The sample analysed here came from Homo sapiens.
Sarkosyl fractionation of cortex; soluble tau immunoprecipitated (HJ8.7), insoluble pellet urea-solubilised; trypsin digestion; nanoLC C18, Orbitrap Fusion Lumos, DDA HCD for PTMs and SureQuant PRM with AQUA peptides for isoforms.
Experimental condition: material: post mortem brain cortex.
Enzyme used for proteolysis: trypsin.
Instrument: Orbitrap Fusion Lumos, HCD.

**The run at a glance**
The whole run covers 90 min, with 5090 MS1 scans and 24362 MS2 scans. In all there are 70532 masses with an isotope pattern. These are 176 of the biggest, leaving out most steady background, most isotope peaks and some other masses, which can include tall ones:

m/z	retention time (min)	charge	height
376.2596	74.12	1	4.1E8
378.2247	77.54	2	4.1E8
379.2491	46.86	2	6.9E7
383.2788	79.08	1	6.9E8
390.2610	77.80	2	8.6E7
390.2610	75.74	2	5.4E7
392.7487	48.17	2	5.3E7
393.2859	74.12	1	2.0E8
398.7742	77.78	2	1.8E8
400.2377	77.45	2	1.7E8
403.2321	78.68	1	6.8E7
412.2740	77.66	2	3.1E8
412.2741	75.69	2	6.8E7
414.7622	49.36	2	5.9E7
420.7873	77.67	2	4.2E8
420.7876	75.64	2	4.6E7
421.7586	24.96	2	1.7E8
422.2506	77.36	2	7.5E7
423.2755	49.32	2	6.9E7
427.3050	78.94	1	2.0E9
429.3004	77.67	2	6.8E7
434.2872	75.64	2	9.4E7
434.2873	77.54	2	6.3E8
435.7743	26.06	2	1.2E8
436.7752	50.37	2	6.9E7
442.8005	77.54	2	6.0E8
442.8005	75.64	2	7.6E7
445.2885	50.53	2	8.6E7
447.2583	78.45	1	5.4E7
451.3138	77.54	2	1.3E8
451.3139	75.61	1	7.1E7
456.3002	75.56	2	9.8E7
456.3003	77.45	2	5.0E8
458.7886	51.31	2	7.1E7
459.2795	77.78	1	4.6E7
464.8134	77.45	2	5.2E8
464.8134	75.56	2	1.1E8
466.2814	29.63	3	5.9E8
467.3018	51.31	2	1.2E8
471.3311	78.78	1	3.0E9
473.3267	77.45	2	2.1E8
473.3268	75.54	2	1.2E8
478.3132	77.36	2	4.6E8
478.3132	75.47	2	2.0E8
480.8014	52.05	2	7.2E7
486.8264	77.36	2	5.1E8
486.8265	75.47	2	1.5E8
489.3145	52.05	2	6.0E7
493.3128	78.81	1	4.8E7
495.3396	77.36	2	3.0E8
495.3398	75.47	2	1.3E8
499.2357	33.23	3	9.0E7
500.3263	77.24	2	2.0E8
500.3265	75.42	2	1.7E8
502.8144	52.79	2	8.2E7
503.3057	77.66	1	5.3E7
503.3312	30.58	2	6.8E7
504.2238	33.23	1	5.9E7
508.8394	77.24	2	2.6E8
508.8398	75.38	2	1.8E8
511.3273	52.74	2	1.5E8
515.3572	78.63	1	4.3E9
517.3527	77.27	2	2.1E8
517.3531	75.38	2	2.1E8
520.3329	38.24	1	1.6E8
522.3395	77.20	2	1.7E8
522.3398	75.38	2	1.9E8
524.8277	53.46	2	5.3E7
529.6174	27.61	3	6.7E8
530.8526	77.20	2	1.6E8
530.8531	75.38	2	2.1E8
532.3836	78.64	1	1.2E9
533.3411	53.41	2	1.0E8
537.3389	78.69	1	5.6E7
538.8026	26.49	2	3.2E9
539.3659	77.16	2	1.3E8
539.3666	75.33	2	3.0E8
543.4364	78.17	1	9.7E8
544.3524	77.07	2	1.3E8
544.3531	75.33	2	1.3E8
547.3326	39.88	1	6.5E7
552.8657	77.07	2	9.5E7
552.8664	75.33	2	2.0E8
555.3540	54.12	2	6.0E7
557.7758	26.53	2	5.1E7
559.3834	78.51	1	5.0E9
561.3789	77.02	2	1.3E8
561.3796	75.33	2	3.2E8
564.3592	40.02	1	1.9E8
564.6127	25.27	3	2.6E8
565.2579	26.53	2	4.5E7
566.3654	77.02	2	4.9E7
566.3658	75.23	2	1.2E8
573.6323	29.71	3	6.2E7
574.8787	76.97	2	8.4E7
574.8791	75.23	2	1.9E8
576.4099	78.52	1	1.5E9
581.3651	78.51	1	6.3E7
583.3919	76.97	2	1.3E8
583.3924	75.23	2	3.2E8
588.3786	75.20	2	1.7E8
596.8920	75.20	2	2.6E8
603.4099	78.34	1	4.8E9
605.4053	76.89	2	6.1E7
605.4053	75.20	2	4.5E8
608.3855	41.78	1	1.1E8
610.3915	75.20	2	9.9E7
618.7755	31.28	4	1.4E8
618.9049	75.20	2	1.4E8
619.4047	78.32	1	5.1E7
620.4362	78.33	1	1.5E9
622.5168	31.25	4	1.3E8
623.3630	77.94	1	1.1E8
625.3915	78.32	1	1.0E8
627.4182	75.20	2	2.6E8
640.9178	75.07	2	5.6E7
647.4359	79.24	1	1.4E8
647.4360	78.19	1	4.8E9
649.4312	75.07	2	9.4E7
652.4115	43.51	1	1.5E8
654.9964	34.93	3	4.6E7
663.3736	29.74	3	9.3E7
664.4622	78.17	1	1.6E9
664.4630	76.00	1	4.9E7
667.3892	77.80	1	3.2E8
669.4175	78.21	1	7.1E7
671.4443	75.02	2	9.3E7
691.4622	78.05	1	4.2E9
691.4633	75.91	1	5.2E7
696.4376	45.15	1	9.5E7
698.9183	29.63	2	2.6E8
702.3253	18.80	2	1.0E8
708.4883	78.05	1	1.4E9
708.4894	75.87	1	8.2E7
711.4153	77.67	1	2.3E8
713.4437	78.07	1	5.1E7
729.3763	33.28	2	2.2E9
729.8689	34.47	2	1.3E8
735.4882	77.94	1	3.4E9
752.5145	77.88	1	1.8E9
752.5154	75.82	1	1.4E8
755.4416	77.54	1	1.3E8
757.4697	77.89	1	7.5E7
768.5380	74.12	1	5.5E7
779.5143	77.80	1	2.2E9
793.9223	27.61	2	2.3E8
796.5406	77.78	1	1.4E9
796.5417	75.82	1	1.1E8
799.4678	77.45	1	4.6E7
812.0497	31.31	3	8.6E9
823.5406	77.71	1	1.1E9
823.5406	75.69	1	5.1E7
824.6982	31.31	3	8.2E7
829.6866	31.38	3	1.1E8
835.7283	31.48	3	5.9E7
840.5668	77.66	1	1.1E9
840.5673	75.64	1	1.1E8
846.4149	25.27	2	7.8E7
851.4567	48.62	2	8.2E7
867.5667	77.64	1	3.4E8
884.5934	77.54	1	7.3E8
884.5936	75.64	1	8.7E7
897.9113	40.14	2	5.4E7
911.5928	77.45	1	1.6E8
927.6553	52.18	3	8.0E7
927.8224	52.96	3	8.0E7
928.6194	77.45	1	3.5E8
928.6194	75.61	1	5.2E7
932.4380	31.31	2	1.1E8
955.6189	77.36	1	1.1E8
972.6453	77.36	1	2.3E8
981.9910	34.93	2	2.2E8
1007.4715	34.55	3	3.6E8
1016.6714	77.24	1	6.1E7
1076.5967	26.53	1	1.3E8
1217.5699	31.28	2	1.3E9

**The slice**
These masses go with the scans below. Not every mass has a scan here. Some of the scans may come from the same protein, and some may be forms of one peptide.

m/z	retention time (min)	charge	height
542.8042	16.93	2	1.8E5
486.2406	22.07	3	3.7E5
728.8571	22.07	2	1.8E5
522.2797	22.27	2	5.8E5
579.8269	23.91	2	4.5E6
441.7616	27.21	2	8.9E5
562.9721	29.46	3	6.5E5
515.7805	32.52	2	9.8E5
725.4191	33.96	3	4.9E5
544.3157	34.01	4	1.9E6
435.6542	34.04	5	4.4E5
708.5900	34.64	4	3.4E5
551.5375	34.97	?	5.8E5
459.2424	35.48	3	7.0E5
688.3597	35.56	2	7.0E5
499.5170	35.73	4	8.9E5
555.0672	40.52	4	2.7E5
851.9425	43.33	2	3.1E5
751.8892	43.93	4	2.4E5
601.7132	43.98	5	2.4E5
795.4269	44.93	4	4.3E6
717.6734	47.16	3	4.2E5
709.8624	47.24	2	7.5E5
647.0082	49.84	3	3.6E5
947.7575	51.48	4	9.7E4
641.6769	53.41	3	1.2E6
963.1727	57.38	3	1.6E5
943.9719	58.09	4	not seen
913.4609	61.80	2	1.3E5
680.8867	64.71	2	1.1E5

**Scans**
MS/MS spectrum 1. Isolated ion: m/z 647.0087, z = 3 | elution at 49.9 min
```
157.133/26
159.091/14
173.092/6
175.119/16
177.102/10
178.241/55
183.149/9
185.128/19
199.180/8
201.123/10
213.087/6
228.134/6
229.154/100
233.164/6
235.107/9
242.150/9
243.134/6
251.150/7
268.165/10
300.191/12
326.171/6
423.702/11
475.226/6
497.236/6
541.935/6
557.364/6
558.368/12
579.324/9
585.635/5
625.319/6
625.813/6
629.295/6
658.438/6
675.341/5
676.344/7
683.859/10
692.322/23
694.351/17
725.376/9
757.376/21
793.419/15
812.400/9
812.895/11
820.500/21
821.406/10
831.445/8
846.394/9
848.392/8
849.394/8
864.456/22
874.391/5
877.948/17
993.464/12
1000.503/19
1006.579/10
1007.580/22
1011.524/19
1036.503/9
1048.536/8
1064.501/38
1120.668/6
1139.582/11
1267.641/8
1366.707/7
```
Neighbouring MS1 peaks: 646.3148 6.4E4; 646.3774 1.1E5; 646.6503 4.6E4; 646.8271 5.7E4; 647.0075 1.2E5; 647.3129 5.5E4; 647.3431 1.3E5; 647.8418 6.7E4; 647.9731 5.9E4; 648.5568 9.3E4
Top hit: ALLQM(+15.99)VQQFAVDFEKR
Estimated probability: 0.99
Other contenders: -
Source protein: Dynamin-1 (DNM1, Q05193) (or a close relative)
Fragment assignments: 157.13 (a2), 175.12 (y1), 185.13 (b2), 475.23 (int. QQFA), 579.32 (y4), 585.64 (y14^3), 625.32 (y10-18^2), 625.81 (y10-17^2), 675.34 (y11-17^2), 676.34 (y5-18), 683.86 (y11^2), 694.35 (y5), 725.38 (y12-64^2), 757.38 (y12^2), 793.42 (y6), 812.40 (y13-18^2), 812.90 (y13-17^2), 821.41 (y13^2), 864.46 (y7), 877.95 (y14^2), 1011.52 (y8), 1139.58 (y9), 1267.64 (y10), 1366.71 (y11)

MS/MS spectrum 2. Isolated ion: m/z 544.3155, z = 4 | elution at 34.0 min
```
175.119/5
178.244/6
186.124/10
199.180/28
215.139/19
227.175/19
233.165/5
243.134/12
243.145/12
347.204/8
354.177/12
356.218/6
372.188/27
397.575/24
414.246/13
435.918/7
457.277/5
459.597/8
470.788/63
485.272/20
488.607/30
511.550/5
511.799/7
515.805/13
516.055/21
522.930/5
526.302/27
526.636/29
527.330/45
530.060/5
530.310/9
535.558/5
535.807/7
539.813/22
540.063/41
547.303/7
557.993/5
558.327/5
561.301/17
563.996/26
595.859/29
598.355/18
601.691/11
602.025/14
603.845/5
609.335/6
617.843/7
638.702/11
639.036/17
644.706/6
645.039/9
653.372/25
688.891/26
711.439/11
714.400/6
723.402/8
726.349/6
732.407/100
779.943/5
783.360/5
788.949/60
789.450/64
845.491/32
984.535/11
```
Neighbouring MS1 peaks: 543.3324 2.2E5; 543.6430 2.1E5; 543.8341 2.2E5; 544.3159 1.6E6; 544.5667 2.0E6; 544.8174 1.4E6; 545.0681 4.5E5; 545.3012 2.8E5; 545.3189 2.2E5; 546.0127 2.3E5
Top hit: GGKEILLSADHIIIATGGRPR
Estimated probability: 0.99
Other contenders: -
Source protein: Thioredoxin reductase 2, mitochondrial (TXNRD2, Q9NNW7)
Fragment assignments: 175.12 (y1), 186.12 (int. GK), 199.18 (int. IL-28), 215.14 (int. EI-28), 227.18 (int. IL), 243.13 (int. EI), 243.15 (b3), 354.18 (b4-18), 356.22 (int. EIL), 372.19 (b4), 397.58 (y11^3), 414.25 (y8^2), 435.92 (y12^3), 457.28 (a5), 459.60 (y13^3), 470.79 (y9^2), 485.27 (b5), 488.61 (y14^3), 515.81 (y19^4), 516.06 (y19^4 isotope), 526.30 (y15^3), 526.64 (y15^3 isotope), 527.33 (y10^2), 530.06 (y20^4), 530.31 (y20^4 isotope), 539.81 (precursor-18^4), 540.06 (precursor-17^4), 561.30 (b11^2), 595.86 (y11^2), 598.36 (b6), 601.69 (y17^3), 602.03 (y17^3 isotope), 609.34 (b12-17^2), 617.84 (b12^2), 644.71 (y18^3), 645.04 (y18^3 isotope), 653.37 (y12^2), 688.89 (y13^2), 711.44 (b7), 714.40 (y7), 723.40 (y14-18^2), 732.41 (y14^2), 779.94 (y15-18^2), 788.95 (y15^2), 789.45 (y15^2 isotope), 984.54 (b10)

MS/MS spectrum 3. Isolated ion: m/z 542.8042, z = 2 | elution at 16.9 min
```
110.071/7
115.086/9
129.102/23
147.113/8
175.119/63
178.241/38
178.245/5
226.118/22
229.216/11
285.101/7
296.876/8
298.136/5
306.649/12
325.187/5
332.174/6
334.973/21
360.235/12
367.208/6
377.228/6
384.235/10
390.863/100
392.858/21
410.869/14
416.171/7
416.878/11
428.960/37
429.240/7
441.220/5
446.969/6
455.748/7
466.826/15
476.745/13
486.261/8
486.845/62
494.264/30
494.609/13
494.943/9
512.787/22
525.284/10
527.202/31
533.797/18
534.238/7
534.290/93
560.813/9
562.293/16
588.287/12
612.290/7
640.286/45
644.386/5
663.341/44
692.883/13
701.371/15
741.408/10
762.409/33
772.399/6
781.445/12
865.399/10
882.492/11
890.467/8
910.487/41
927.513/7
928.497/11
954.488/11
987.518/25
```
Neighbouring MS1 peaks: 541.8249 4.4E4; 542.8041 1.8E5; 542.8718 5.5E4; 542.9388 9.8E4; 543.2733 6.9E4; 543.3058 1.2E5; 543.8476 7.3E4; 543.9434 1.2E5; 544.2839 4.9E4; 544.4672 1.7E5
Top hit: INRIFHER
Estimated probability: 0.99
Other contenders: -
Source protein: Dynamin-1 (DNM1, Q05193) (or a close relative)
Fragment assignments: 110.07 (imm. H), 175.12 (y1), 367.21 (b3-17), 384.24 (b3), 429.24 (y6^2), 441.22 (y3), 455.75 (b7^2), 486.26 (y7^2), 533.80 (precursor-18^2), 534.29 (precursor-17^2), 588.29 (y4), 644.39 (b5), 701.37 (y5), 781.45 (b6), 882.49 (a7), 910.49 (b7), 954.49 (y7-17)
Likely also present: M(+15.99)HNQIPQVTSDGKR, 3+, precursor 542.94. Ions: 285.10 (b2), 360.24 (y3), 527.20 (b4), 562.29 (y5), 640.29 (b5), 663.34 (y6), 762.41 (y7), 865.40 (b7), 890.47 (y8), 987.52 (y9)

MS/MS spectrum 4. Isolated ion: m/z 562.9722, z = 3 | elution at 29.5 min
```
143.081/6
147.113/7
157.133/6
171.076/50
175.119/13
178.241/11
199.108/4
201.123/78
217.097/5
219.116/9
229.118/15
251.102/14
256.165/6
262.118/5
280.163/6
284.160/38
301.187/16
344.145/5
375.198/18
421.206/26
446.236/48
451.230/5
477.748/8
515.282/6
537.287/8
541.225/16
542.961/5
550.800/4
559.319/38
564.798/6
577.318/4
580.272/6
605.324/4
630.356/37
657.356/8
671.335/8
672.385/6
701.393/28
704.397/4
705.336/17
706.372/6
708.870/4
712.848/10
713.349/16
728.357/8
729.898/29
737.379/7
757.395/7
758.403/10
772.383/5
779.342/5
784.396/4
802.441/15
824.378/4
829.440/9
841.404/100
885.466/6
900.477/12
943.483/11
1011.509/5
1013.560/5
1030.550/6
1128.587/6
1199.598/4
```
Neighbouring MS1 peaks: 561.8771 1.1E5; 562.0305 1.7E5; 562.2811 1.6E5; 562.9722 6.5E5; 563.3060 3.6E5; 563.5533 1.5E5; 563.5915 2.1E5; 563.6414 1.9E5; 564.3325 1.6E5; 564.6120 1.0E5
Top hit: DIDGKKDITAALAAER
Estimated probability: 0.99
Other contenders: -
Source protein: Dynamin-1 (DNM1, Q05193)
Fragment assignments: 143.08 (int. AA), 175.12 (y1), 201.12 (a2), 229.12 (b2), 256.17 (int. AAL), 280.16 (y5^2), 344.15 (b3), 375.20 (y3), 446.24 (y4), 559.32 (y5), 564.80 (b11^2), 630.36 (y6), 657.36 (b6), 672.39 (y13^2), 701.39 (y7), 729.90 (y14^2), 772.38 (b7), 802.44 (y8), 885.47 (b8), 1030.55 (y10), 1128.59 (b11)

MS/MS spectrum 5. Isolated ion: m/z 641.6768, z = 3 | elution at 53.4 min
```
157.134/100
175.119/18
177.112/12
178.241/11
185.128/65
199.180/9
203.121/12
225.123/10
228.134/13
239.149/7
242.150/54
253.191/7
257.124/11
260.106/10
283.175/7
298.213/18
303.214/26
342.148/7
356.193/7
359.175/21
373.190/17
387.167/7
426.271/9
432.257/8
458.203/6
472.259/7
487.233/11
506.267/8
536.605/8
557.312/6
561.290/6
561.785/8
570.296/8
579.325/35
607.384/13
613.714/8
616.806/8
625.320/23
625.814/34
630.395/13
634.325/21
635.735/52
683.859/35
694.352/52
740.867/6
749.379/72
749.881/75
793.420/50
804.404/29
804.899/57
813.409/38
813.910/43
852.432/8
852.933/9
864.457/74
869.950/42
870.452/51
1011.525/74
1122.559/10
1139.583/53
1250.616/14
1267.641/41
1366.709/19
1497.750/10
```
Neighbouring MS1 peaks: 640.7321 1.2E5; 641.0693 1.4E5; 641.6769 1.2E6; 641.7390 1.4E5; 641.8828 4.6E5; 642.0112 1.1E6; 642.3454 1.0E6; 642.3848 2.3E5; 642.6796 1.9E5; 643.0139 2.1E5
Relative to scan 1, this peptide measures about 16.00 Da lighter. The peaks in common include scan 1's y5, y6, y7, y8, y9, y10, y11 and y11^2. Moved by the same mass, divided by the ion's charge: that scan's y12^2 to 749.38, y13^2 to 813.41, y14^2 to 869.95.
Top hit: ALLQMVQQFAVDFEKR
Estimated probability: 0.99
Other contenders: -
Source protein: Dynamin-1 (DNM1, Q05193) (or a close relative)
Fragment assignments: 157.13 (a2), 175.12 (y1), 185.13 (b2), 228.13 (int. VQ), 242.15 (int. LQ), 257.12 (int. QQ), 260.11 (int. QM), 298.21 (b3), 303.21 (y2), 356.19 (int. VQQ), 359.18 (int. QMV), 373.19 (int. LQM), 426.27 (b4), 432.26 (y3), 472.26 (int. LQMV), 487.23 (int. QMVQ), 506.27 (y8^2), 557.31 (b5), 561.29 (y9-18^2), 561.79 (y9-17^2), 570.30 (y9^2), 579.33 (y4), 625.32 (y10-18^2), 625.81 (y10-17^2), 634.33 (y10^2), 683.86 (y11^2), 694.35 (y5), 740.87 (y12-17^2), 749.38 (y12^2), 749.88 (y12^2 isotope), 793.42 (y6), 804.40 (y13-18^2), 804.90 (y13-17^2), 813.41 (y13^2), 813.91 (y13^2 isotope), 864.46 (y7), 869.95 (y14^2), 870.45 (y14^2 isotope), 1011.53 (y8), 1122.56 (y9-17), 1139.58 (y9), 1250.62 (y10-17), 1267.64 (y10), 1366.71 (y11), 1497.75 (y12)

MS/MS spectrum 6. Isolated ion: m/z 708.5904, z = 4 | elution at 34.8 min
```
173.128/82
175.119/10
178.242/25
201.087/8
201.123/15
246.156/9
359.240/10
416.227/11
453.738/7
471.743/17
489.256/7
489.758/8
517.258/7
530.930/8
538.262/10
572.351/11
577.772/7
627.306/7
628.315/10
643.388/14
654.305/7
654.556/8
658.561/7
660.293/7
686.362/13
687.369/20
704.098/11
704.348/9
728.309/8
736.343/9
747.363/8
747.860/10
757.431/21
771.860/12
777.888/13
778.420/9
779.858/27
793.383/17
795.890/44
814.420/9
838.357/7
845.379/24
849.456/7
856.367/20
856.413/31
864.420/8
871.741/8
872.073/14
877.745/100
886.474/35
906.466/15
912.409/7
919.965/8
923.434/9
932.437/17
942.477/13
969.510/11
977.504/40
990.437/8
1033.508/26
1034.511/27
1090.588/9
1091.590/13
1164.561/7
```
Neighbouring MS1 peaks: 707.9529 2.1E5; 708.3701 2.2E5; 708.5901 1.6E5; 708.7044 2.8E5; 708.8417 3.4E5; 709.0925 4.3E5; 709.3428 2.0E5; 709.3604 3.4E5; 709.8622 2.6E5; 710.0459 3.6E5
Top hit: SIPLRGFDQQMSSMVIEHM(+15.99)ASHGTR
Estimated probability: 0.90
Other contenders: -
Source protein: Thioredoxin reductase 2, mitochondrial (TXNRD2, Q9NNW7)
Fragment assignments: 173.13 (a2), 175.12 (y1), 201.12 (b2), 577.77 (y10^2), 627.31 (y11^2), 628.32 (y6), 658.56 (y23^4), 686.36 (int. PLRGFD), 704.35 (y13-64^2), 736.34 (y13^2), 747.86 (y14-64^2), 779.86 (y14^2), 845.38 (y15^2), 877.75 (y23^3), 886.47 (b8), 912.41 (y8)

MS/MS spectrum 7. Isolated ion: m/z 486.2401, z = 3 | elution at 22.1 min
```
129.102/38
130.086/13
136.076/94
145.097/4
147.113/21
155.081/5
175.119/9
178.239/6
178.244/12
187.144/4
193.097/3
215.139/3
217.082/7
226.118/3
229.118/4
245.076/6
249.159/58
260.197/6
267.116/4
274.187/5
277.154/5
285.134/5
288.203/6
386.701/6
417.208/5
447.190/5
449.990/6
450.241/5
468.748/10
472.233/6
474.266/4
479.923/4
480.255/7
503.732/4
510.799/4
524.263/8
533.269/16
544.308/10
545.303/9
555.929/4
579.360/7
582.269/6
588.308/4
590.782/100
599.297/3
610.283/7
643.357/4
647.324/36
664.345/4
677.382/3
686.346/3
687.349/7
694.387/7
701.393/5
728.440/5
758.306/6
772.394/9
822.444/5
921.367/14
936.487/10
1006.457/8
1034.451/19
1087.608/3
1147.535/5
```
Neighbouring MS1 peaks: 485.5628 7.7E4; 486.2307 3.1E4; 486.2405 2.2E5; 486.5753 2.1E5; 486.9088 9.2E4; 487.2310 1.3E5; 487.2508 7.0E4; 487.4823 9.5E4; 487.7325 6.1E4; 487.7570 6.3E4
Top hit: YIDENQDRYIK
Estimated probability: 0.99
Other contenders: -
Source protein: Cytosolic non-specific dipeptidase (CNDP2, Q96KP4)
Fragment assignments: 129.10 (y1-18), 130.09 (y1-17), 136.08 (imm. Y), 147.11 (y1), 217.08 (int. DE-28), 229.12 (int. ID), 245.08 (int. DE), 249.16 (a2), 260.20 (y2), 277.15 (b2), 468.75 (y7^2), 524.26 (y8-18^2), 533.27 (y8^2), 579.36 (y4), 582.27 (y9-17^2), 590.78 (y9^2), 647.32 (y10^2), 694.39 (y5), 822.44 (y6), 936.49 (y7), 1006.46 (a8), 1034.45 (b8)

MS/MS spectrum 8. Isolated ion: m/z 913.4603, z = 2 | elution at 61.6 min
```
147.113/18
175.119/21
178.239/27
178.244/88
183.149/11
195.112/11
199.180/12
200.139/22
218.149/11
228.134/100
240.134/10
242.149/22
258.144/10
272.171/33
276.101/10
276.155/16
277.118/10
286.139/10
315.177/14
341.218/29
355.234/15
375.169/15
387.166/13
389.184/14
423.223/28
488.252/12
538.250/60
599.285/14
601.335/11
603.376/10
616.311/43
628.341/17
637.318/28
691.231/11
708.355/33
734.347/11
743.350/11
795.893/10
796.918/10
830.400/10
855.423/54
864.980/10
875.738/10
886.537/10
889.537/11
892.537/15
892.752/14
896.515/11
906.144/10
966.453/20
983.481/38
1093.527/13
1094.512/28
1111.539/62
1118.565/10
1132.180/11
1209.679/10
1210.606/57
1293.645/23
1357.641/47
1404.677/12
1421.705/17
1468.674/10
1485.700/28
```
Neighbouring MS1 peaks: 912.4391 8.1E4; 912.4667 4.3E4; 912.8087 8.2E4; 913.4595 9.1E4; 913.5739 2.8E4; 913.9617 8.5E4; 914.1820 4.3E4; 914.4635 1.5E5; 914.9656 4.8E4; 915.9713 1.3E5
Top hit: (+43.01)-ALLQM(+15.99)VQQFAVDFEK
Estimated probability: 0.70
Other contenders: -
Source protein: Dynamin-1 (DNM1, Q05193) (or a close relative), if the peptide is right
Fragment assignments: 147.11 (y1), 200.14 (a2), 228.13 (b2), 242.15 (int. LQ), 258.14 (y2-18), 276.10 (int. QM(+15.99)), 276.16 (y2), 277.12 (int. FE), 286.14 (int. AVD), 341.22 (b3), 355.23 (int. LLQ), 375.17 (int. QM(+15.99)V), 389.18 (int. LQM(+15.99)), 423.22 (y3), 488.25 (int. LQM(+15.99)V), 538.25 (y4), 599.29 (b5-17), 616.31 (b5), 637.32 (y5), 708.36 (y6), 734.35 (y12-18^2), 743.35 (y12^2), 855.42 (y7), 966.45 (y8-17), 983.48 (y8), 1093.53 (y9-18), 1094.51 (y9-17), 1111.54 (y9), 1118.57 (b9), 1210.61 (y10), 1293.65 (y11-64), 1357.64 (y11), 1421.71 (y12-64), 1468.67 (y12-17), 1485.70 (y12)

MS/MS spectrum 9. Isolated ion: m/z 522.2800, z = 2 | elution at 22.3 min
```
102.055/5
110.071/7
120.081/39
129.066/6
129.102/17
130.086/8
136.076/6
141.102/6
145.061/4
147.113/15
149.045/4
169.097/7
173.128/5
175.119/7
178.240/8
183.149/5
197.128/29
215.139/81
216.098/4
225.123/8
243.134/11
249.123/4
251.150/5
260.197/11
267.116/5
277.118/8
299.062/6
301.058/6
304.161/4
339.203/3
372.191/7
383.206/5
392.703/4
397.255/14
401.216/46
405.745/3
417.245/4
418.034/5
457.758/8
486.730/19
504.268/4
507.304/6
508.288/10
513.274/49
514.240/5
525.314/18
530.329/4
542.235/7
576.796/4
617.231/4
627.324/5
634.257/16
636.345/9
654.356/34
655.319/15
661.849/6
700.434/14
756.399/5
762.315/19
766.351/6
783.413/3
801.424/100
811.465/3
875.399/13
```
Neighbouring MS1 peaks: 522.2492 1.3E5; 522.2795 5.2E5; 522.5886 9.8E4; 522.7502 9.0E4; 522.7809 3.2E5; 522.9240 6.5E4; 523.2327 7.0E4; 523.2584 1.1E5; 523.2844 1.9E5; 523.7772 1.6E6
Top hit: EIFEQHLK
Estimated probability: 0.99
Other contenders: -
Source protein: Mitochondrial inner membrane m-AAA protease component paraplegin (SPG7, Q9UQ90)
Fragment assignments: 102.06 (a1), 110.07 (imm. H), 120.08 (imm. F), 129.10 (y1-18), 130.09 (y1-17), 147.11 (y1), 215.14 (a2), 225.12 (b2-18), 243.13 (b2), 249.12 (int. FE-28), 251.15 (int. HL), 260.20 (y2), 277.12 (int. FE), 372.19 (b3-18), 392.70 (y6-17^2), 397.26 (y3), 401.22 (y6^2), 457.76 (y7^2), 507.30 (y4-18), 508.29 (y4-17), 513.27 (precursor-18^2), 525.31 (y4), 542.24 (int. FEQH), 636.35 (y5-18), 654.36 (y5), 766.35 (b6-18), 783.41 (y6-18), 801.42 (y6)

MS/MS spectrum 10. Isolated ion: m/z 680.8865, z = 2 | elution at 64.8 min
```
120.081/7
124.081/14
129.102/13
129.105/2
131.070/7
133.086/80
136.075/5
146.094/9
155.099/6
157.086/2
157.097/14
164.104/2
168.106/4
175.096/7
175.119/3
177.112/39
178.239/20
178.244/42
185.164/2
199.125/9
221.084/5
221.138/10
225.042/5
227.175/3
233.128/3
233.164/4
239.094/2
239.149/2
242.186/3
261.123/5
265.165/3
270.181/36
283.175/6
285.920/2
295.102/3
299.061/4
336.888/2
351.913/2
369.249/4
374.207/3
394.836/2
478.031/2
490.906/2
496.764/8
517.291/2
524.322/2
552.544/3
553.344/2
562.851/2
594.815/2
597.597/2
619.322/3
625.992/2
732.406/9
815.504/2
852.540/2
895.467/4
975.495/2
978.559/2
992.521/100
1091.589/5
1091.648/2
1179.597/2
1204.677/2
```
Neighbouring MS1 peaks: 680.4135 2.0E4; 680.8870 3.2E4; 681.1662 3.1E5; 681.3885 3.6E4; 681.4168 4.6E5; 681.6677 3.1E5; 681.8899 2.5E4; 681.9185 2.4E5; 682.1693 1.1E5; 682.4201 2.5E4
Top hit: (+43.01)-LLVPYLMEAIR
Estimated probability: 0.85
Other contenders: -
Source protein: Hydroxyacyl-coenzyme A dehydrogenase, mitochondrial (HADH, Q16836)
Fragment assignments: 129.10 (a1), 136.08 (imm. Y), 157.10 (b1), 175.12 (y1), 242.19 (a2), 270.18 (b2), 369.25 (b3), 374.21 (int. PYL), 496.76 (y8^2), 619.32 (y5), 732.41 (y6), 895.47 (y7), 975.50 (y8-17), 992.52 (y8), 1091.59 (y9), 1204.68 (y10)

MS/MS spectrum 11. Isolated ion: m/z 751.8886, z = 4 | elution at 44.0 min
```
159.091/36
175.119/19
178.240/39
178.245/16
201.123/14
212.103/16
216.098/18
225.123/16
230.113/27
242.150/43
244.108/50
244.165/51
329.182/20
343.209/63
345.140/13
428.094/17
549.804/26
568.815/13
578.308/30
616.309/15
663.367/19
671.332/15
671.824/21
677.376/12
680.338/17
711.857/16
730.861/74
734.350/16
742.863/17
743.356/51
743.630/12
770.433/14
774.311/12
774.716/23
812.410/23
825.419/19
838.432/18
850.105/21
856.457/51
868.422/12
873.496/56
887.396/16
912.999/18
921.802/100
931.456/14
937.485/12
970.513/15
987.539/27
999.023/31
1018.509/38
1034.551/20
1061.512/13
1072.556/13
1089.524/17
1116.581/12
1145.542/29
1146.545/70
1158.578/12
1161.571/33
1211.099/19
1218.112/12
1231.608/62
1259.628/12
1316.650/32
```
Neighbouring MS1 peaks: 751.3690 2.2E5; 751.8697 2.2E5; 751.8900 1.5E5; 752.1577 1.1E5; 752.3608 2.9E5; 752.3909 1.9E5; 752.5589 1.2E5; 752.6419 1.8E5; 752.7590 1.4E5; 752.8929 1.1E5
Top hit: LQSQLLSIEKEVEEYKNFRPDDPAR
Estimated probability: 0.90
Other contenders: -
Source protein: Dynamin-1 (DNM1, Q05193)
Fragment assignments: 175.12 (y1), 225.12 (b2-17), 242.15 (b2), 329.18 (b3), 343.21 (y3), 770.43 (b7), 774.72 (y19^3), 812.41 (y20^3), 850.11 (y21^3), 868.42 (y14^2), 921.80 (y23^3), 1061.51 (y17^2), 1161.57 (y19^2), 1218.11 (y20^2)

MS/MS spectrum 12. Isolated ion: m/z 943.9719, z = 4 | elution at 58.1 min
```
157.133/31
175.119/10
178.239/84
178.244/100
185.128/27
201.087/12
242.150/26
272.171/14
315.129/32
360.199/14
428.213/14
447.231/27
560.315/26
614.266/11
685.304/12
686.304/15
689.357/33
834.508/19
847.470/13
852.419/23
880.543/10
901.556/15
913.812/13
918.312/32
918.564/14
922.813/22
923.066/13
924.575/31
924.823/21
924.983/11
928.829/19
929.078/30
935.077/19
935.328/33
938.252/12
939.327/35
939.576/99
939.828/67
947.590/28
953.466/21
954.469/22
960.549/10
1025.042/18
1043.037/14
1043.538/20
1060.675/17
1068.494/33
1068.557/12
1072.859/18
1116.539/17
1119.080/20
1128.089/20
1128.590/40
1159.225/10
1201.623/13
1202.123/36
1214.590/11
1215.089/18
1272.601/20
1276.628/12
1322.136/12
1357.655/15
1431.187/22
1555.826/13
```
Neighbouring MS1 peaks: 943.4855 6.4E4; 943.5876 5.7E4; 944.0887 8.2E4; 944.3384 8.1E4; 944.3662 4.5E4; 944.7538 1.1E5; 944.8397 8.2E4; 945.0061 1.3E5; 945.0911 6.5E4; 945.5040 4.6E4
Top hit: ALLQMVQQFAVDFEKRIEGSGDQ(+0.98)IDTYELSGGAR
Estimated probability: 0.50
Other contenders: ALLQMVQQFAVDFEKRIEGSGDQIDTYELSGGAR picked at isotope +1 0.30; ALLQMVQQFAVDFEKR(+0.98)IEGSGDQIDTYELSGGAR 0.05
Source protein: Dynamin-1 (DNM1, Q05193)
Fragment assignments, taking the likeliest candidate: 157.13 (a2), 175.12 (y1), 185.13 (b2), 360.20 (y4), 447.23 (y5), 560.32 (y6), 689.36 (y7), 852.42 (y8), 953.47 (y9), 954.47 (y26^3), 1068.49 (y10), 1072.86 (y29^3), 1116.54 (y30^3), 1159.23 (y31^3), 1215.09 (y22^2), 1272.60 (y23^2), 1322.14 (y24^2), 1357.66 (y25^2), 1431.19 (y26^2)

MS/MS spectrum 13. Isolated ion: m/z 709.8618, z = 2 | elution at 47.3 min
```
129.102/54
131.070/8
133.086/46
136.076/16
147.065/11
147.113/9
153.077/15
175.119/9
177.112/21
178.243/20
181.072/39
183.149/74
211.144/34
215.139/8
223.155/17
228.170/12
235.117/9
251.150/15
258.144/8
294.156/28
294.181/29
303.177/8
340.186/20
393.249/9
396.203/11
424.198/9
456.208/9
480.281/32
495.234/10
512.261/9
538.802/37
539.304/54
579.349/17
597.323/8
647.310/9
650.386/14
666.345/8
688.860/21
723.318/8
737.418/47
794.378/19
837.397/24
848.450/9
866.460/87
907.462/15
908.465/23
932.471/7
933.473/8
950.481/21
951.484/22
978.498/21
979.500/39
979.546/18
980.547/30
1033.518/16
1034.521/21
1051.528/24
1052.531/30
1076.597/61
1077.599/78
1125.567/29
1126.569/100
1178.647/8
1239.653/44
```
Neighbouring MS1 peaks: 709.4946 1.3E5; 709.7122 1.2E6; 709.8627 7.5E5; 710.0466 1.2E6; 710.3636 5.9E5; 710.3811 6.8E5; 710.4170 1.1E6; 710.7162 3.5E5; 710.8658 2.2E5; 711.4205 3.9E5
Top hit: (+43.01)-HIFALFNTEQR
Estimated probability: 0.35
Other contenders: -
Source protein: Dynamin-1 (DNM1, Q05193) (or a close relative), if the peptide is right
Fragment assignments: 153.08 (a1), 175.12 (y1), 181.07 (b1), 294.16 (b2), 303.18 (y2), 512.26 (b4), 647.31 (y5), 794.38 (y6), 907.46 (y7), 978.50 (y8), 1125.57 (y9)

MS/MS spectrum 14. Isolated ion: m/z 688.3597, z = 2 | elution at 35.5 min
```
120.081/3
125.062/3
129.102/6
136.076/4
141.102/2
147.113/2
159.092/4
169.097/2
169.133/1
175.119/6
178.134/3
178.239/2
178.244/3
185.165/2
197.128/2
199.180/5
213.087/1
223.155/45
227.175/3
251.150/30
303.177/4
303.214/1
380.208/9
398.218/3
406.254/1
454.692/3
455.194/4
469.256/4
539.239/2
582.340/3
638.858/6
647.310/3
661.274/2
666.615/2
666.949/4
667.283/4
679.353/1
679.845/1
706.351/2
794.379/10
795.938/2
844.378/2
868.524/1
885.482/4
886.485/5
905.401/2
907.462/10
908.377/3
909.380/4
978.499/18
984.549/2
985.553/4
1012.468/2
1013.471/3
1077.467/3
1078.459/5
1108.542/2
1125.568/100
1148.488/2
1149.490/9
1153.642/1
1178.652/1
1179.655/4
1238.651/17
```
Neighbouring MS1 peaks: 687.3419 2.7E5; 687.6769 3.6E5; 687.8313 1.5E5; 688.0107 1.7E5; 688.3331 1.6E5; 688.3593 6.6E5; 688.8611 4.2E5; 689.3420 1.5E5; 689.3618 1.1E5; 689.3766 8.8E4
Top hit: HIFALFNTEQR
Estimated probability: 0.99
Other contenders: -
Source protein: Dynamin-1 (DNM1, Q05193) (or a close relative)
Fragment assignments: 120.08 (imm. F), 175.12 (y1), 223.16 (a2), 251.15 (b2), 303.18 (y2), 380.21 (b3-18), 398.22 (b3), 469.26 (b4), 582.34 (b5), 647.31 (y5), 679.35 (precursor-18^2), 679.85 (precursor-17^2), 794.38 (y6), 907.46 (y7), 978.50 (y8), 1108.54 (y9-17), 1125.57 (y9), 1238.65 (y10)

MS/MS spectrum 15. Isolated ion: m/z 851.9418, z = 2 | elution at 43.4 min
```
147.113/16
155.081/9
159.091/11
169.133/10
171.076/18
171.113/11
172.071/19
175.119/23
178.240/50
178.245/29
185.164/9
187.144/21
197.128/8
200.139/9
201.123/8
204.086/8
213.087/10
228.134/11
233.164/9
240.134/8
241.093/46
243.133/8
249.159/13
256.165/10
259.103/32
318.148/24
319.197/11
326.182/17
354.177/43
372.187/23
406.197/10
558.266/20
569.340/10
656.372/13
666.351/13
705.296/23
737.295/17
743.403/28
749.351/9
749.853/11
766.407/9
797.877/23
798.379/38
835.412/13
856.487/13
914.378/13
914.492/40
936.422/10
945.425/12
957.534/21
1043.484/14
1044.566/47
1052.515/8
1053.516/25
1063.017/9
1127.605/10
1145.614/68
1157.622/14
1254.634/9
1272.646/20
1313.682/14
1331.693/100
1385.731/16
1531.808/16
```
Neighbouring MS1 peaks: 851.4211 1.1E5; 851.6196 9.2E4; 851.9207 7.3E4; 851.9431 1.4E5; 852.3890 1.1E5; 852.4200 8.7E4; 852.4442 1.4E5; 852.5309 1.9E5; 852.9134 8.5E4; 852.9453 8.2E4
Top hit: (+43.01)-QSIWTSTISSHLATK
Estimated probability: 0.90
Other contenders: -
Source protein: Dihydropteridine reductase (QDPR, P09417)
Fragment assignments: 147.11 (y1), 159.09 (imm. W), 172.07 (b1), 201.12 (int. SI), 241.09 (b2-18), 259.10 (b2), 319.20 (y3), 354.18 (b3-18), 372.19 (b3), 558.27 (b4), 569.34 (y5), 656.37 (y6), 666.35 (y12^2), 743.40 (y7), 766.41 (y14^2), 856.49 (y8), 957.53 (y9), 1044.57 (y10), 1127.61 (y11-18), 1145.61 (y11), 1313.68 (y12-18), 1331.69 (y12), 1531.81 (y14)

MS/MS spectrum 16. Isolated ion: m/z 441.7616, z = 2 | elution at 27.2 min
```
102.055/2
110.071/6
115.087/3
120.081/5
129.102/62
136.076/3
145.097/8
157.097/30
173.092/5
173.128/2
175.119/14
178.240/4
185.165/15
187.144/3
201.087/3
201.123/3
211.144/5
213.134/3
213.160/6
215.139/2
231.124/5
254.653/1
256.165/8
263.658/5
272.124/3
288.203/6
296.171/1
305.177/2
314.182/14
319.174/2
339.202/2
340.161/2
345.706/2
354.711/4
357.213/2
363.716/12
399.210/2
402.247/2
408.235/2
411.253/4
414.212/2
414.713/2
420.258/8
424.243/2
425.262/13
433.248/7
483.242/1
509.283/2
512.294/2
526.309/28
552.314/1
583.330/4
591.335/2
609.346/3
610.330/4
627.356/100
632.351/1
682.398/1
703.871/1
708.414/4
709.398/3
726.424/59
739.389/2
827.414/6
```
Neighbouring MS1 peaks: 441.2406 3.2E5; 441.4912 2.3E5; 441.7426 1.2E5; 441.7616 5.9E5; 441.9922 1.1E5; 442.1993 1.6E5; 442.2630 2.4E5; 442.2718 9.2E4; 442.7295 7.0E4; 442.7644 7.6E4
Top hit: (+43.01)-IVTTHIR
Estimated probability: 0.85
Other contenders: -
Source protein: Dynamin-1 (DNM1, Q05193)
Fragment assignments: 110.07 (imm. H), 129.10 (a1), 157.10 (b1), 173.13 (int. VT-28), 175.12 (y1), 201.12 (int. VT), 254.65 (y4-18^2), 256.17 (b2), 263.66 (y4^2), 288.20 (y2), 305.18 (y5-18^2), 314.18 (y5^2), 339.20 (b3-18), 340.16 (int. TTH), 357.21 (b3), 363.72 (y6^2), 408.24 (y3-17), 425.26 (y3), 433.25 (precursor-17^2), 509.28 (y4-17), 526.31 (y4), 609.35 (y5-18), 610.33 (y5-17), 627.36 (y5), 709.40 (y6-17), 726.42 (y6)

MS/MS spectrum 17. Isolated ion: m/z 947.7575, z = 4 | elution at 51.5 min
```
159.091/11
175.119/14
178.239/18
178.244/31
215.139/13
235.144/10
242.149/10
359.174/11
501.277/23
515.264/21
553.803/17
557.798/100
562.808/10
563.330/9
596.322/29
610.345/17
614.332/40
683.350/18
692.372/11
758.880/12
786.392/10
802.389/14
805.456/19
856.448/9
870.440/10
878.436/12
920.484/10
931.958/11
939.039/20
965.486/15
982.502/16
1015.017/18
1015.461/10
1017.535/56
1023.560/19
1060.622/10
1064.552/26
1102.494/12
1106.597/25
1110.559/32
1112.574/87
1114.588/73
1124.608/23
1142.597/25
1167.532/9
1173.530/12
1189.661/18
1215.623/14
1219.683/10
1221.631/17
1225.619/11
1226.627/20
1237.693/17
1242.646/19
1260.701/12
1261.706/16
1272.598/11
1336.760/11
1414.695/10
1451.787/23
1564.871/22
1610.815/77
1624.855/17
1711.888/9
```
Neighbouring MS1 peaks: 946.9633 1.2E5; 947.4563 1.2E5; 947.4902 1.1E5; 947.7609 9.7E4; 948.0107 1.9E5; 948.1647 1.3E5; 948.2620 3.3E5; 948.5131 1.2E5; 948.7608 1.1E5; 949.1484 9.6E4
Top hit: VYSPHVLNLTLVDLPGMTKVPVGDQPPDIEFQIR
Estimated probability: 0.99
Other contenders: -
Source protein: Dynamin-1 (DNM1, Q05193)
Fragment assignments: 175.12 (y1), 215.14 (int. LT), 235.14 (a2), 242.15 (int. QI), 515.26 (int. PGMTK), 553.80 (b10-18^2), 557.80 (y9^2), 562.81 (b10^2), 563.33 (y4), 610.35 (b11-18^2), 614.33 (int. PGMTKV), 683.35 (b6), 692.37 (y5), 805.46 (y6), 920.48 (y7), 1017.54 (y8), 1023.56 (b9), 1106.60 (b10-18), 1112.57 (y20^2), 1114.59 (y9), 1124.61 (b10), 1219.68 (b11-18), 1225.62 (y10-17), 1226.63 (y22^2), 1237.69 (b11), 1242.65 (y10), 1336.76 (b12), 1414.70 (y12), 1451.79 (b13), 1564.87 (b14), 1610.82 (y14)

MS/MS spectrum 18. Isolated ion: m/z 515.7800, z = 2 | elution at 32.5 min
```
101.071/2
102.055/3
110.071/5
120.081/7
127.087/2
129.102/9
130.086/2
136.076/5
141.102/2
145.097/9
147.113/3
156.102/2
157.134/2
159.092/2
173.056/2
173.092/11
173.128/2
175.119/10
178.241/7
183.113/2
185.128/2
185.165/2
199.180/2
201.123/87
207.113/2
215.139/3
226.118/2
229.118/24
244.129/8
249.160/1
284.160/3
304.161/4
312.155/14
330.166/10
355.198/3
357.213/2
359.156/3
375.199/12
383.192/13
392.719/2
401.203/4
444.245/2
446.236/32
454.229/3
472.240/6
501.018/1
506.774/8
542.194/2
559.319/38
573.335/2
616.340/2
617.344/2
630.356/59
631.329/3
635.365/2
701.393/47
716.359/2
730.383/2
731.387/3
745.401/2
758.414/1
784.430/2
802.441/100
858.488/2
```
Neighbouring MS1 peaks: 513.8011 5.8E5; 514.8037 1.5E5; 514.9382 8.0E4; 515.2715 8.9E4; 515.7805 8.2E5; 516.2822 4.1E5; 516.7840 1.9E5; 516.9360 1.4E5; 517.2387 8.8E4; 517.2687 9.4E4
Against scan 4, the neutral mass is about 656.35 Da lighter. Shared peaks include that scan's b2, y1, y3, y4, y5, y6, y7 and y8. Shifted by that mass: that scan's b11 to 472.24 (b5 here).
Top hit: DITAALAAER
Estimated probability: 0.99
Other contenders: -
Source protein: Dynamin-1 (DNM1, Q05193)
Fragment assignments: 102.06 (imm. E), 145.10 (int. TA-28), 157.13 (int. AL-28), 173.09 (int. TA), 175.12 (y1), 185.13 (int. AL), 201.12 (a2), 215.14 (int. IT), 226.12 (int. TAA-18), 229.12 (b2), 244.13 (int. TAA), 304.16 (y2), 312.16 (b3-18), 330.17 (b3), 357.21 (int. ITAA), 375.20 (y3), 383.19 (b4-18), 392.72 (y8-18^2), 401.20 (b4), 444.25 (a5), 446.24 (y4), 454.23 (b5-18), 472.24 (b5), 506.77 (precursor-18^2), 559.32 (y5), 630.36 (y6), 701.39 (y7), 784.43 (y8-18), 802.44 (y8)

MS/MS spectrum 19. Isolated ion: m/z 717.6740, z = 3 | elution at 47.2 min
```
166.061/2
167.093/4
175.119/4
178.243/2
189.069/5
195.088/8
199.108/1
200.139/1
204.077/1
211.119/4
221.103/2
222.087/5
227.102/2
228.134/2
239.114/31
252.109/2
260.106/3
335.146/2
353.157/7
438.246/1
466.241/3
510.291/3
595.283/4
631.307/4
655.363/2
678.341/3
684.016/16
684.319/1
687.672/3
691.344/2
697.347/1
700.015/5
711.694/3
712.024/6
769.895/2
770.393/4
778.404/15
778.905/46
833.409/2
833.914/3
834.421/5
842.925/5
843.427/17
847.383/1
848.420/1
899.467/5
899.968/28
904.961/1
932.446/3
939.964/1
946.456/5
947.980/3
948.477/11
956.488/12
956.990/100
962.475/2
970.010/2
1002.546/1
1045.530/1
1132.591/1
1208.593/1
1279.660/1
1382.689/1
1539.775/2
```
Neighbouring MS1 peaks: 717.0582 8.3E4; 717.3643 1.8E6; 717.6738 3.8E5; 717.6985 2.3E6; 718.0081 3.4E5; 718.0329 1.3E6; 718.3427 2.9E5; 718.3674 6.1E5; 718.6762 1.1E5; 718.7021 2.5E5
Top hit: no reliable match

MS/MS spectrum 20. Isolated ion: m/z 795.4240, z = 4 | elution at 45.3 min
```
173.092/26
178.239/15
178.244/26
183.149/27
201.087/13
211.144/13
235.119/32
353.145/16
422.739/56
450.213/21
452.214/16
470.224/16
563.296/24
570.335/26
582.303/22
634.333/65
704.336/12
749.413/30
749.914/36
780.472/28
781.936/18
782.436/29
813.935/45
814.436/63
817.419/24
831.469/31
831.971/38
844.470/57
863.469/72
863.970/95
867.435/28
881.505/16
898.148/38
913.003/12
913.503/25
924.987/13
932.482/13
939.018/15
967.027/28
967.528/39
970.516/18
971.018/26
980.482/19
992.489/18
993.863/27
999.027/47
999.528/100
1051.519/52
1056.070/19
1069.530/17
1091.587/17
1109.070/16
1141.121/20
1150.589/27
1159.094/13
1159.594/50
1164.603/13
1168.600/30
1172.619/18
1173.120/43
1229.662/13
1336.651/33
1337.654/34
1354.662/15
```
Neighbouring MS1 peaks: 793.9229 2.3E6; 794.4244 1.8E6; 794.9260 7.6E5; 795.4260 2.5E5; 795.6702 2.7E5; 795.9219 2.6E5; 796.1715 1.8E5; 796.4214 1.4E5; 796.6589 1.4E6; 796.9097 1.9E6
Top hit: EATSVPHIYAIGDVVEGRPELTPIAIM(+15.99)AGR
Estimated probability: 0.90
Other contenders: -
Source protein: Thioredoxin reductase 2, mitochondrial (TXNRD2, Q9NNW7)
Fragment assignments: 173.09 (a2), 183.15 (int. PI-28), 201.09 (b2), 211.14 (int. PI), 235.12 (int. PH), 422.74 (y8^2), 450.21 (y4), 470.22 (b5-18), 563.30 (y5), 570.34 (y6-64), 582.30 (int. PHIYA), 634.33 (y6), 704.34 (b7-18), 749.41 (y14^2), 749.91 (y14^2 isotope), 780.47 (y8-64), 781.94 (y15-64^2), 782.44 (y15-64^2 isotope), 813.94 (y15^2), 814.44 (y15^2 isotope), 817.42 (b8-18), 831.47 (y16-64^2), 831.97 (y16-64^2 isotope), 844.47 (y8), 863.47 (y16^2), 863.97 (y16^2 isotope), 913.00 (y17^2), 913.50 (y17^2 isotope), 967.03 (y19-64^2), 967.53 (y19-64^2 isotope), 970.52 (y18^2), 971.02 (y18^2 isotope), 980.48 (b9-18), 999.03 (y19^2), 999.53 (y19^2 isotope), 1051.52 (b10-18), 1069.53 (b10), 1109.07 (b21-17^2), 1159.09 (b22-18^2), 1159.59 (b22-17^2), 1164.60 (b11-18), 1172.62 (y22^2), 1173.12 (y22^2 isotope), 1336.65 (b13-18), 1337.65 (b13-18 isotope), 1354.66 (b13)

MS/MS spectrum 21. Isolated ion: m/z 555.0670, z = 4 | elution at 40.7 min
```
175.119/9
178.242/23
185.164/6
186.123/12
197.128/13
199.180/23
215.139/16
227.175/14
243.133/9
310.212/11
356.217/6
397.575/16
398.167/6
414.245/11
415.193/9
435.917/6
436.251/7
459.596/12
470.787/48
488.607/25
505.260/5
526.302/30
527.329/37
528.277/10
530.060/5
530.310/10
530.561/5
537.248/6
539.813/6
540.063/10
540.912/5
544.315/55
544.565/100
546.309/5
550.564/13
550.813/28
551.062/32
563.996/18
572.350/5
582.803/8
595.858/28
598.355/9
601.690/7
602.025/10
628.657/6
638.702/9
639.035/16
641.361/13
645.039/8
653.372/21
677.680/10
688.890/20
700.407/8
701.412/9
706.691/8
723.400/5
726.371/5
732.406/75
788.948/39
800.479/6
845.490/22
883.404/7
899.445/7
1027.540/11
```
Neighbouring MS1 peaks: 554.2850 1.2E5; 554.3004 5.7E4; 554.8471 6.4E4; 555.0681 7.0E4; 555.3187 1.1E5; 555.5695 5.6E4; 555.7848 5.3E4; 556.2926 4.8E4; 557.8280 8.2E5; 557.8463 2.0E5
Compared with scan 2, the neutral mass is about 43.01 Da heavier. Shared peaks include that scan's y13^2, y13^3, y14^2, y14^3, y15^2, y15^3, y17^3 and y20^4. Shifted by that mass, divided by the ion's charge: scan 2's b4 to 415.19, b5 to 528.28, b6 to 641.36, b10 to 1027.54, b11^2 to 582.80.
Top hit: (+43.01)-GGKEILLSADHIIIATGGRPR
Estimated probability: 0.60
Other contenders: -
Source protein: Thioredoxin reductase 2, mitochondrial (TXNRD2, Q9NNW7), if the peptide is right
Fragment assignments: 175.12 (y1), 186.12 (int. GK), 199.18 (int. IL-28), 215.14 (int. EI-28), 227.18 (int. IL), 243.13 (int. EI), 356.22 (int. EIL), 397.58 (y11^3), 398.17 (b4-17), 414.25 (y8^2), 415.19 (b4), 435.92 (y12^3), 436.25 (y12^3 isotope), 459.60 (y13^3), 470.79 (y9^2), 488.61 (y14^3), 526.30 (y15^3), 527.33 (y10^2), 528.28 (b5), 530.06 (y20^4), 530.31 (y20^4 isotope), 530.56 (y20^4 2nd isotope), 550.56 (precursor-18^4), 550.81 (precursor-17^4), 551.06 (precursor-17^4 isotope), 564.00 (y16^3), 582.80 (b11^2), 595.86 (y11^2), 601.69 (y17^3), 602.03 (y17^3 isotope), 641.36 (b6), 653.37 (y12^2), 688.89 (y13^2), 723.40 (y14-18^2), 732.41 (y14^2), 788.95 (y15^2), 845.49 (y16^2), 1027.54 (b10)

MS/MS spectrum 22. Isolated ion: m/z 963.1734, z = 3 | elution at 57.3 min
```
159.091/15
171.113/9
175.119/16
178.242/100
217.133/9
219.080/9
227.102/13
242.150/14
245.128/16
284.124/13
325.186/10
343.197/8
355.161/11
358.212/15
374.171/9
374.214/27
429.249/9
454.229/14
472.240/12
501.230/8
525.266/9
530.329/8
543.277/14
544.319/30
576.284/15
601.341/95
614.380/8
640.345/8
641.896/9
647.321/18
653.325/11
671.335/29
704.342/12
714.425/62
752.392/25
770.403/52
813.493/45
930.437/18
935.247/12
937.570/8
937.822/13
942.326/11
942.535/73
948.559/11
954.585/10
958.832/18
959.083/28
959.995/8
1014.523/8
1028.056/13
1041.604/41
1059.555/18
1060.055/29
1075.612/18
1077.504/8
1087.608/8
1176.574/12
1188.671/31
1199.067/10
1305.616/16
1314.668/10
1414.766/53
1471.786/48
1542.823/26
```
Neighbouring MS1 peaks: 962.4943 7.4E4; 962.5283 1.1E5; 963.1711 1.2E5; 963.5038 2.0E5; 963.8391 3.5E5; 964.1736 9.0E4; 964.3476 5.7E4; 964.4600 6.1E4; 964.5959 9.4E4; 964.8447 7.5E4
Top hit: AVATEAQVPFLAM(+15.99)AGPEFVEVIGGLGAAR
Estimated probability: 0.99
Other contenders: -
Source protein: Mitochondrial inner membrane m-AAA protease component paraplegin (SPG7, Q9UQ90)
Fragment assignments: 171.11 (b2), 175.12 (y1), 217.13 (int. PF-28), 219.08 (int. AM(+15.99)), 227.10 (int. PE), 242.15 (b3), 245.13 (int. PF), 284.12 (int. GPE), 325.19 (b4-18), 343.20 (b4), 355.16 (int. AGPE), 358.21 (int. PFL), 374.17 (int. PEF), 374.21 (y4), 429.25 (int. PFLA), 454.23 (b5-18), 472.24 (b5), 525.27 (b6-18), 543.28 (b6), 544.32 (y6), 576.28 (int. PFLAM(+15.99)), 601.34 (y7), 647.32 (int. PFLAM(+15.99)A), 653.33 (b7-18), 671.34 (b7), 714.43 (y8), 752.39 (b8-18), 770.40 (b8), 813.49 (y9), 942.54 (y10), 1014.52 (b10), 1041.60 (y11), 1059.56 (y21^2), 1060.06 (y21^2 isotope), 1188.67 (y12), 1314.67 (y26-18^2), 1414.77 (y14), 1471.79 (y15), 1542.82 (y16)

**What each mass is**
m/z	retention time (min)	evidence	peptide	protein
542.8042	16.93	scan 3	INRIFHER	DNM1 (or a close relative)
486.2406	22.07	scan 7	YIDENQDRYIK	CNDP2
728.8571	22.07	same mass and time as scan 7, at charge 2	YIDENQDRYIK	CNDP2
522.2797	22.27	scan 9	EIFEQHLK	SPG7
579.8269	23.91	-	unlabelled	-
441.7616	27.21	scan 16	(+43.01)-IVTTHIR	DNM1
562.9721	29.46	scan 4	DIDGKKDITAALAAER	DNM1
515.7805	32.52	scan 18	DITAALAAER	DNM1
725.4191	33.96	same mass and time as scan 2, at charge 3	GGKEILLSADHIIIATGGRPR	TXNRD2
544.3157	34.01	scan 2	GGKEILLSADHIIIATGGRPR	TXNRD2
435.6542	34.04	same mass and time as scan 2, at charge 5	GGKEILLSADHIIIATGGRPR	TXNRD2
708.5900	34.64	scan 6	SIPLRGFDQQMSSMVIEHM(+15.99)ASHGTR	TXNRD2
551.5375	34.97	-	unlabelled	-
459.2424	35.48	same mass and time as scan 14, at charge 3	HIFALFNTEQR	DNM1 (or a close relative)
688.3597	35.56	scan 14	HIFALFNTEQR	DNM1 (or a close relative)
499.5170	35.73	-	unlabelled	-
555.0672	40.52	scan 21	(+43.01)-GGKEILLSADHIIIATGGRPR (uncertain)	TXNRD2, if the peptide is right
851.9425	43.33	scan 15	(+43.01)-QSIWTSTISSHLATK	QDPR
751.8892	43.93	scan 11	LQSQLLSIEKEVEEYKNFRPDDPAR	DNM1
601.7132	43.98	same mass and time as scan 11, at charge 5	LQSQLLSIEKEVEEYKNFRPDDPAR	DNM1
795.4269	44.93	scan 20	EATSVPHIYAIGDVVEGRPELTPIAIM(+15.99)AGR	TXNRD2
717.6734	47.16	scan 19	unlabelled	-
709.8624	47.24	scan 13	(+43.01)-HIFALFNTEQR (only a guess)	DNM1 (or a close relative), if the peptide is right
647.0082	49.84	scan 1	ALLQM(+15.99)VQQFAVDFEKR	DNM1 (or a close relative)
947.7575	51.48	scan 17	VYSPHVLNLTLVDLPGMTKVPVGDQPPDIEFQIR	DNM1
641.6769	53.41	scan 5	ALLQMVQQFAVDFEKR	DNM1 (or a close relative)
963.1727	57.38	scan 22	AVATEAQVPFLAM(+15.99)AGPEFVEVIGGLGAAR	SPG7
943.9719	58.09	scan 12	ALLQMVQQFAVDFEKRIEGSGDQ(+0.98)IDTYELSGGAR (modification uncertain)	DNM1
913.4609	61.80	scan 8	(+43.01)-ALLQM(+15.99)VQQFAVDFEK (uncertain)	DNM1 (or a close relative), if the peptide is right
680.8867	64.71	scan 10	(+43.01)-LLVPYLMEAIR	HADH

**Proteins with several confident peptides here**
- Scans 1, 3, 4, 5, 11, 12, 14, 16, 17 and 18: 9 peptides of Dynamin-1 (DNM1, Q05193). These scans cover residues 124-157, 241-256, 300-324, 328-369, 459-465 and 584-594 of its 864 residues. 3 of the peptides could also come from a close relative. Scans 8 and 13 may belong here too.
- Scans 2, 6 and 20: 3 peptides of Thioredoxin reductase 2, mitochondrial (TXNRD2, Q9NNW7). These scans cover residues 173-193, 250-274 and 347-376 of its 524 residues. Scan 21 may belong here too.
- Scans 9 and 22: 2 peptides of Mitochondrial inner membrane m-AAA protease component paraplegin (SPG7, Q9UQ90). These scans cover residues 361-389 and 487-494 of its 795 residues.